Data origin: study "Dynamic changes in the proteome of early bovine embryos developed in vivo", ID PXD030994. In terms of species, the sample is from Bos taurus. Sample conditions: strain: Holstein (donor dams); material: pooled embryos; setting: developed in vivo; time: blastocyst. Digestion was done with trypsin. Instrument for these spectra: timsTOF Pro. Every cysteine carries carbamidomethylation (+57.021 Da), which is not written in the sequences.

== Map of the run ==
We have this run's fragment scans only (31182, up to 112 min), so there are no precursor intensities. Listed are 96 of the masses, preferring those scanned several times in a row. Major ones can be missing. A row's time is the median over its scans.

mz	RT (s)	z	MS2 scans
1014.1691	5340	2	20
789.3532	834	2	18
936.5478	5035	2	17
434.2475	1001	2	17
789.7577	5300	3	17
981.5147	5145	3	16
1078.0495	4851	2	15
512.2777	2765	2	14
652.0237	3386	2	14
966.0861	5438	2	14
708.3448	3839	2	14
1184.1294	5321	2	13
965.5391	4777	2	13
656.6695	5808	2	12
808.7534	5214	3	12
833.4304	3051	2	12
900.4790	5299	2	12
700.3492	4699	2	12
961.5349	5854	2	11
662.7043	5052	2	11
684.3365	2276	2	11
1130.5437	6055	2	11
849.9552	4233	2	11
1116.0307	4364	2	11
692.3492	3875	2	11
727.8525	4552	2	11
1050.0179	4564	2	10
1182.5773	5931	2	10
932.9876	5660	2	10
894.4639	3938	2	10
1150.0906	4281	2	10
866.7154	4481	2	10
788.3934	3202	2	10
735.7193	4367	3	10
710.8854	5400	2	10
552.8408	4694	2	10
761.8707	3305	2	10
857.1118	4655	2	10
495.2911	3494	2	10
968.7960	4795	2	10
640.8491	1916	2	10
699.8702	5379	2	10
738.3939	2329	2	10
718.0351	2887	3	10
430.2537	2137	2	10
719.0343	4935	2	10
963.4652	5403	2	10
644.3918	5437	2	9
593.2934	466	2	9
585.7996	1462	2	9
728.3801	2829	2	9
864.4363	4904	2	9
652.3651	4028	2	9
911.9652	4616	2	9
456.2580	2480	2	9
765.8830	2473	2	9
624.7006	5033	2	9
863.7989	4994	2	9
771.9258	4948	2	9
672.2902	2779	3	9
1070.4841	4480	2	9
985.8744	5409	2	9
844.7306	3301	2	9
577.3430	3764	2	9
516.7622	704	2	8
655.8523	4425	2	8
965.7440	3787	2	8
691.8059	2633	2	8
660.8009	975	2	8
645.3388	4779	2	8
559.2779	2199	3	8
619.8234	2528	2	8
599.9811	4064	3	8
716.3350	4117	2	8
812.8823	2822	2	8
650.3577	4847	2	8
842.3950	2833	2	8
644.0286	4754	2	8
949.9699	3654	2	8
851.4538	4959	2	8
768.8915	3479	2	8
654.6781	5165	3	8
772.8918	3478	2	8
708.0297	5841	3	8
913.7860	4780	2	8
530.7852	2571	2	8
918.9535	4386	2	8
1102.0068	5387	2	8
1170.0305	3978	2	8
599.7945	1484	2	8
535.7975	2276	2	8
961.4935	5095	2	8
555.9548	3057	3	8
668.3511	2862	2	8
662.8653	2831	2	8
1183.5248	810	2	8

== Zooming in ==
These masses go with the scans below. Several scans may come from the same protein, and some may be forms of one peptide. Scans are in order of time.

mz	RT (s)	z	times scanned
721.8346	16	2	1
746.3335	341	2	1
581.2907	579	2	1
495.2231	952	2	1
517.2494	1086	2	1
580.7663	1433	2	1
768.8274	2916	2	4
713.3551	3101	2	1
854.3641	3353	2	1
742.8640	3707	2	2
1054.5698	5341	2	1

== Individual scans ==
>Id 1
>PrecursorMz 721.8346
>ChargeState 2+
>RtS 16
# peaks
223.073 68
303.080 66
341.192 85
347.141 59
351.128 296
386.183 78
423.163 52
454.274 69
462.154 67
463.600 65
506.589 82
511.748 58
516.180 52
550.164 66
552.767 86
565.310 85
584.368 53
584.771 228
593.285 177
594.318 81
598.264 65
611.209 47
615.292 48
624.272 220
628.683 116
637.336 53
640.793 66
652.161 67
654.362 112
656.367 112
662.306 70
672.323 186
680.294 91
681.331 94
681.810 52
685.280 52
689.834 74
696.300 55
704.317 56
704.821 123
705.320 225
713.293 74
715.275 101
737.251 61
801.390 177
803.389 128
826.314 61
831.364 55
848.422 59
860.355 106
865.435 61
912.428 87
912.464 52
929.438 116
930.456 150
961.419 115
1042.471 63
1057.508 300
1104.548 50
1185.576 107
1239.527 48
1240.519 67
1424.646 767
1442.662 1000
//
Peak identities: 341.192 (y(3)), 454.274 (y(4)), 565.310 (y(5)-H2O), 584.771 (y(10)-NH3++), 593.285 (y(10)++), 624.272 (b(5)-H2O), 637.336 (y(6)-NH3), 654.362 (y(6)), 689.834 (p-CH4SO++), 801.390 (y(7)), 860.355 (b(7)), 912.428 (y(8)-NH3), 929.438 (y(8)), 1057.508 (y(9)), 1185.576 (y(10)), 1239.527 (b(10)), 1442.662 (p)
Proposed peptides:
1. EQQQQM(ox)AELHGK (99%)
Source protein: Ribosome binding protein 1 (RRBP1, F1MDC1)

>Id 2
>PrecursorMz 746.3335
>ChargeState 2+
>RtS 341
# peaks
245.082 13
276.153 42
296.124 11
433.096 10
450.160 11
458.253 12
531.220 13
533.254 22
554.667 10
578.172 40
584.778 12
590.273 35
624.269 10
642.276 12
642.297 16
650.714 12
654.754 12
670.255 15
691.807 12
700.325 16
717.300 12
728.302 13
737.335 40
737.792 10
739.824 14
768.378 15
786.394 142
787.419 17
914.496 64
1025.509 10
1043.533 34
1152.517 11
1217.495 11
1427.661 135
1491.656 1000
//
Peak identities: 276.153 (y(2)), 533.254 (y(5)), 578.172 (b(5)), 590.273 (y(6)), 737.335 (p-H2O++), 768.378 (y(8)-H2O), 786.394 (y(8)), 914.496 (y(9)), 1025.509 (y(10)-H2O), 1043.533 (y(10)), 1491.656 (p)
Proposed peptides:
1. M(ox)GDEEKPVGAGEEK (90%)
Source protein: Threonine--tRNA ligase 1, cytoplasmic (TARS1, Q3ZBV8)

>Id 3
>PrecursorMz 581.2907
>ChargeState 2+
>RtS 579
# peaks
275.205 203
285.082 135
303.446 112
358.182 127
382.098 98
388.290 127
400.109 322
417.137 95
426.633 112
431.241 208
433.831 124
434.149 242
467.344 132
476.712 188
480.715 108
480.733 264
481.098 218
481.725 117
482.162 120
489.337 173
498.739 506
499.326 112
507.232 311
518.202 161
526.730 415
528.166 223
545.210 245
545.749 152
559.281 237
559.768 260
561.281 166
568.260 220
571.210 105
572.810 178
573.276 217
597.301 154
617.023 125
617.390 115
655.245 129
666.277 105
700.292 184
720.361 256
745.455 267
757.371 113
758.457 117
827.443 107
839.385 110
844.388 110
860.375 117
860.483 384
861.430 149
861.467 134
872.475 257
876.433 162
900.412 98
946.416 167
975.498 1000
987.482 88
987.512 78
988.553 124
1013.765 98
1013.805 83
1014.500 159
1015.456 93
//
Peak identities: 275.205 (y(2)), 388.290 (y(3)), 417.137 (b(3)), 489.337 (y(4)), 528.166 (b(4)-NH3), 545.210 (b(4)), 617.390 (y(5)), 655.245 (b(5)-H2O), 745.455 (y(6)), 860.483 (y(7)), 975.498 (y(8))
Proposed peptides:
1. WDDQQTIKK (90%)
Source protein: Poly [ADP-ribose] polymerase 1 (PARP1, P18493)

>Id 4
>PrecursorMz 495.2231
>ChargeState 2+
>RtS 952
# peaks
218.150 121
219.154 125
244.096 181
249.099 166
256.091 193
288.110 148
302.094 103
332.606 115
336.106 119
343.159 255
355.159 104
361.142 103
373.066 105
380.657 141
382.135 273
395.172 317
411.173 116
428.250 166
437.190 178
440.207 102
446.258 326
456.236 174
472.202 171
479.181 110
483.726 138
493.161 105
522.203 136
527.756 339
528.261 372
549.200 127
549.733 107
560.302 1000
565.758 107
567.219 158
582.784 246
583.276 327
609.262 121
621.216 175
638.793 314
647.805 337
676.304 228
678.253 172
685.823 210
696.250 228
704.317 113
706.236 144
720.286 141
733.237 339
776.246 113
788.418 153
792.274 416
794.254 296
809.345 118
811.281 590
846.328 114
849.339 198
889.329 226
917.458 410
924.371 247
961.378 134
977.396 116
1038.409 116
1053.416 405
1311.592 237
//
Peak identities: none made
Proposed peptides: none found

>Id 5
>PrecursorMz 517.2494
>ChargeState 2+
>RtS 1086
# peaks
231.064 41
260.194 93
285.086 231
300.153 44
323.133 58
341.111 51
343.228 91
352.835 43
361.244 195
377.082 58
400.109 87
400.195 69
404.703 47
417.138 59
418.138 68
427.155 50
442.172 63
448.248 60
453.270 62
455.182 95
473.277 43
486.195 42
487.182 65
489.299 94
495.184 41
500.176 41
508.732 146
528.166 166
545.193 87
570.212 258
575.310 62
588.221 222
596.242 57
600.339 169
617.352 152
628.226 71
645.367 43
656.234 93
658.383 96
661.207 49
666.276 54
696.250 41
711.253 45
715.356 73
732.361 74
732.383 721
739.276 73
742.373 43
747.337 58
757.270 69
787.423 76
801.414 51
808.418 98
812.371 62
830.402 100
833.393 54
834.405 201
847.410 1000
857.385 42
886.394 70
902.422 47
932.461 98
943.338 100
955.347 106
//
Relative to scan 3, the neutral mass is about 128.08 Da lighter. The peaks in common include scan 3's b(3). Shifted by that mass: scan 3's y(5) to 489.299 (y(4) here), y(8) to 847.410 (y(7) here).
Peak identities: 260.194 (y(2)), 343.228 (y(3)-H2O), 361.244 (y(3)), 417.138 (b(3)), 489.299 (y(4)), 508.732 (p-NH3++), 528.166 (b(4)-NH3), 545.193 (b(4)), 600.339 (y(5)-NH3), 617.352 (y(5)), 656.234 (b(5)-NH3), 715.356 (y(6)-NH3), 732.383 (y(6)), 757.270 (b(6)-NH3), 847.410 (y(7))
Proposed peptides:
1. WDDQQTIK (99%)
Source protein: Poly [ADP-ribose] polymerase 1 (PARP1, P18493)

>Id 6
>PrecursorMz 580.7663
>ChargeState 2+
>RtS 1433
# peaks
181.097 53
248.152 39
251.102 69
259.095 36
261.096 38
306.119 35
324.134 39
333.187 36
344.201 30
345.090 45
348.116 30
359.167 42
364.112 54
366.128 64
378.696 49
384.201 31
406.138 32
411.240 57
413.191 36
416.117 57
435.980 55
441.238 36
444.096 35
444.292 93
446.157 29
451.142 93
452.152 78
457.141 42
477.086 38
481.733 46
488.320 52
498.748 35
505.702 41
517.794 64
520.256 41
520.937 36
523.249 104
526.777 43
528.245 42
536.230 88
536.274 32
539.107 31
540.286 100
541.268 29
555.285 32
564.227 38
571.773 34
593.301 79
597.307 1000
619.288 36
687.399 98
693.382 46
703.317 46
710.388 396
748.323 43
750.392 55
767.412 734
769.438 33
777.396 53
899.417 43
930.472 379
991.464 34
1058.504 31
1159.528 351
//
Peak identities: 366.128 (a(3)), 384.201 (y(7)++), 411.240 (y(3)), 451.142 (b(4)), 523.249 (y(9)++), 536.230 (a(5)), 540.286 (y(4)), 564.227 (b(5)), 597.307 (y(5)), 710.388 (y(6)), 750.392 (y(7)-NH3), 767.412 (y(7)), 930.472 (y(8))
Proposed peptides:
1. DDYGLGEHVR (99%)
Source protein: E3 ubiquitin-protein ligase RNF126 (RNF126, Q0II22)

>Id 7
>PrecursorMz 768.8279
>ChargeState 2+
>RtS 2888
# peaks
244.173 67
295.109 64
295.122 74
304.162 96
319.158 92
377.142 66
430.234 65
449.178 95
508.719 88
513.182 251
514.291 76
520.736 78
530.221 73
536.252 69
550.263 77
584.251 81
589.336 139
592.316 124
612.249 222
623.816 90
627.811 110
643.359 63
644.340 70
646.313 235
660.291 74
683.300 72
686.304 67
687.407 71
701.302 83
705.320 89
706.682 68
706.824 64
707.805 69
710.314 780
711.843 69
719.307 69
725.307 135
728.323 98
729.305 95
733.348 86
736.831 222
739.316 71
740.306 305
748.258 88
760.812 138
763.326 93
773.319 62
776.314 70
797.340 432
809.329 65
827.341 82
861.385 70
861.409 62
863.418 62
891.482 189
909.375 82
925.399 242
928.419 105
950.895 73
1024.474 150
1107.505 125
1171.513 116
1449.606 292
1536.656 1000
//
Peak identities: 319.158 (y(3)), 513.182 (b(4)), 584.251 (a(5)), 612.249 (b(5)), 646.313 (y(6)-CH4SO), 710.314 (y(6)), 733.348 (y(7)-CH4SO), 736.831 (p-CH4SO++), 740.306 (b(6)), 797.340 (y(7)), 809.329 (b(7)-H2O), 827.341 (b(7)), 861.409 (y(8)-CH4SO), 925.399 (y(8)), 1024.474 (y(9))
Proposed peptides:
1. MAFM(diox)VQSPM(ox)FDGK (35%)
2. M(diox)AFMVQSPM(ox)FDGK (5%)
Localization is not certain.
Source protein: a variant or close relative of Poly [ADP-ribose] polymerase 1 (PARP1, P18493), if the peptide is right

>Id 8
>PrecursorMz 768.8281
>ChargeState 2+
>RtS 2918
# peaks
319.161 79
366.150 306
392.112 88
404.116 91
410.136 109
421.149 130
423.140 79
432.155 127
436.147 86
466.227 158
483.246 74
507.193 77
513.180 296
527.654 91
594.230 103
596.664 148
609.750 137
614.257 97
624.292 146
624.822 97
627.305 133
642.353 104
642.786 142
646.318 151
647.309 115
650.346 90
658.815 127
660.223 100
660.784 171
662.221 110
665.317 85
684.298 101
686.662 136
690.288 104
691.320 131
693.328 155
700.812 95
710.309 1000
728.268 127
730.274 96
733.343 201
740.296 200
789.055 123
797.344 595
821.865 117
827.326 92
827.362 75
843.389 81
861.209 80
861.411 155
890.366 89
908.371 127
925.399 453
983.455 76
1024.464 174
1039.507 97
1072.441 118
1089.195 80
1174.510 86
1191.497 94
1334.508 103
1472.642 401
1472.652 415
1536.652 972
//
Peak identities: 319.161 (y(3)), 410.136 (int(M(ox)FD)), 466.227 (y(4)), 513.180 (b(4)), 594.230 (b(5)-H2O), 646.318 (y(6)-CH4SO), 710.309 (y(6)), 733.343 (y(7)-CH4SO), 740.296 (b(6)), 797.344 (y(7)), 827.326 (b(7)), 908.371 (y(8)-NH3), 925.399 (y(8)), 1024.464 (y(9))
Proposed peptides:
1. MAFM(diox)VQSPM(ox)FDGK (65%)
2. M(diox)AFMVQSPM(ox)FDGK (20%)
Localization is not certain.
Source protein: a variant or close relative of Poly [ADP-ribose] polymerase 1 (PARP1, P18493)

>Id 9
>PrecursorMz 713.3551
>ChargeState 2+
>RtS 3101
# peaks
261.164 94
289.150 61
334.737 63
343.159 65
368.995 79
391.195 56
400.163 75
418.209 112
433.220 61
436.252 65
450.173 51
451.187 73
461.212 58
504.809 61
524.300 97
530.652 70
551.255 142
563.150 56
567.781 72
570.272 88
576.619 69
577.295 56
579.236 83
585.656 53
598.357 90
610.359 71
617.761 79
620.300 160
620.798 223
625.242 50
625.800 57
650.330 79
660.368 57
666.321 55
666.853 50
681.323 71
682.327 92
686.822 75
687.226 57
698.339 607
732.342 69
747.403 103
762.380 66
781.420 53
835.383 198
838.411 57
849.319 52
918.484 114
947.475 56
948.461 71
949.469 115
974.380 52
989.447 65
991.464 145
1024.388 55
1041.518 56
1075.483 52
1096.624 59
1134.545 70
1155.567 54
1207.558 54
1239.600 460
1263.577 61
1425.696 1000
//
Peak identities: 391.195 (int(VSGF)), 400.163 (int(HFD)), 418.209 (y(7)++), 567.781 (y(10)-H2O++), 620.300 (y(11)++), 620.798 (y(11)++ M+1), 681.323 (y(6)-NH3), 698.339 (y(6)), 835.383 (y(7)), 948.461 (y(8)), 1134.545 (y(10)-H2O), 1239.600 (y(11)), 1425.696 (p)
Proposed peptides:
1. SVSGFLHFDTSTK (90%)
Source protein: Nucleoporin 205 (NUP205, A0A3Q1N4S4)

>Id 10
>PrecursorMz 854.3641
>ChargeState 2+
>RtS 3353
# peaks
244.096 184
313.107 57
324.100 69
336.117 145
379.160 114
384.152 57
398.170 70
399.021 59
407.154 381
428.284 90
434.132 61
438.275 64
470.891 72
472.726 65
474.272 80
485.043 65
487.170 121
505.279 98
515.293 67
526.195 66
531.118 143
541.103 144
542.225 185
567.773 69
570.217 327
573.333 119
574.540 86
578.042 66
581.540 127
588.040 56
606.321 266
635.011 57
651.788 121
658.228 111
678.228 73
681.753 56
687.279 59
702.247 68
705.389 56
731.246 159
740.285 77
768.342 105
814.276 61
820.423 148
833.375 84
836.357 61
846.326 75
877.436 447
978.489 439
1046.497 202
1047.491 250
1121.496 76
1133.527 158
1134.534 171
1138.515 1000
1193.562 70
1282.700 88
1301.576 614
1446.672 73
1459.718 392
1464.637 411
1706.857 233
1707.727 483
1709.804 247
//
Peak identities: 324.100 (int(YC)), 379.160 (a(4)), 398.170 (int(AYY)), 407.154 (b(4)), 434.132 (int(CTGD)), 505.279 (y(4)), 542.225 (a(5)), 570.217 (b(5)), 606.321 (y(5)), 705.389 (y(6)), 768.342 (y(13)++), 820.423 (y(7)), 877.436 (y(8)), 978.489 (y(9)), 1121.496 (y(10)-NH3), 1138.515 (y(10)), 1301.576 (y(11)), 1464.637 (y(12)), 1707.727 (p)
Proposed peptides:
1. GDAYYCTGDVTAWTK (99%)
Source protein: Poly [ADP-ribose] polymerase 1 (PARP1, P18493)
Looks chimeric with: VFVGGLSPDTSEEQIK (2+, m/z 853.43): 573.333 (b(6)), 1046.497 (y(9)), 1133.527 (y(10)), 1446.672 (b(14)), 1459.718 (y(14))

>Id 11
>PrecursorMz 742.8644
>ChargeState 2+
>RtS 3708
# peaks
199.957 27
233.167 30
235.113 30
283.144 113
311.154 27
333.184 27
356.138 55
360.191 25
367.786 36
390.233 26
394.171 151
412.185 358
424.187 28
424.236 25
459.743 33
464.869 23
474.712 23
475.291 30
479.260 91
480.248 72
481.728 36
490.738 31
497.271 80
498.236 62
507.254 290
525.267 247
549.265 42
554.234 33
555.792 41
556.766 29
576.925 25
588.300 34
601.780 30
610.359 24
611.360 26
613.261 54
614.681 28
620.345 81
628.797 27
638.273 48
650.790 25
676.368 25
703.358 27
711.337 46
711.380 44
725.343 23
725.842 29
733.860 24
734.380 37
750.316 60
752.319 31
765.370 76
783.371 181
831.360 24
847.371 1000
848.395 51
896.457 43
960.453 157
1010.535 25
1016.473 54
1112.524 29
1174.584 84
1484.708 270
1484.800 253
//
Peak identities: 283.144 (a(2)), 394.171 (b(3)-H2O), 412.185 (b(3)), 424.187 (y(7)++), 497.271 (a(4)), 498.236 (y(4)), 507.254 (b(4)-H2O), 525.267 (b(4)), 549.265 (y(5)-CH4SO), 554.234 (int(PHDFG)), 613.261 (y(5)), 620.345 (b(5)-H2O), 733.860 (p-H2O++), 750.316 (y(6)), 783.371 (y(7)-CH4SO), 847.371 (y(7)), 896.457 (y(8)-CH4SO), 960.453 (y(8)), 1174.584 (y(10)), 1484.708 (p)
Proposed peptides:
1. FYTLIPHDFGM(ox)K (99%)
Source protein: Poly [ADP-ribose] polymerase 1 (PARP1, P18493)

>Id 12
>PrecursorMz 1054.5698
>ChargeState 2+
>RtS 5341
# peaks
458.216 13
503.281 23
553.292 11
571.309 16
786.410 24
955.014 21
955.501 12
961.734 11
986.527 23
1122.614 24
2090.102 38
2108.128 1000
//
Peak identities: 458.216 (b(4)), 503.281 (y(5)), 553.292 (b(5)-H2O), 571.309 (b(5)), 786.410 (y(7)), 986.527 (y(9)), 1122.614 (b(10)), 2108.128 (p)
Proposed peptides:
1. SLQELLSTHLLSPWGAEVK (90%)
Source protein: Poly [ADP-ribose] polymerase 1 (PARP1, P18493)

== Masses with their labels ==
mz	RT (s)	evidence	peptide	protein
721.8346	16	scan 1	EQQQQM(ox)AELHGK	RRBP1
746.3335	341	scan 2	M(ox)GDEEKPVGAGEEK	TARS1
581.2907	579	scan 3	WDDQQTIKK	PARP1
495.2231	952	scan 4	unlabelled	-
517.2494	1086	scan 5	WDDQQTIK	PARP1
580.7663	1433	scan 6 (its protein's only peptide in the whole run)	DDYGLGEHVR	RNF126 (rests on one peptide)
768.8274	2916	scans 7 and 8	MAFM(diox)VQSPM(ox)FDGK (site uncertain)	a variant or close relative of PARP1
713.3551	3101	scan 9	SVSGFLHFDTSTK	NUP205
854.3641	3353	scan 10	GDAYYCTGDVTAWTK	PARP1
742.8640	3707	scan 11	FYTLIPHDFGM(ox)K	PARP1
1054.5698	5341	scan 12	SLQELLSTHLLSPWGAEVK	PARP1

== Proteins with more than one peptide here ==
- Scans 3, 5, 8, 10, 11 and 12: 6 peptides of Poly [ADP-ribose] polymerase 1 (PARP1, P18493) or of its close relatives. Scan 7 may belong here too.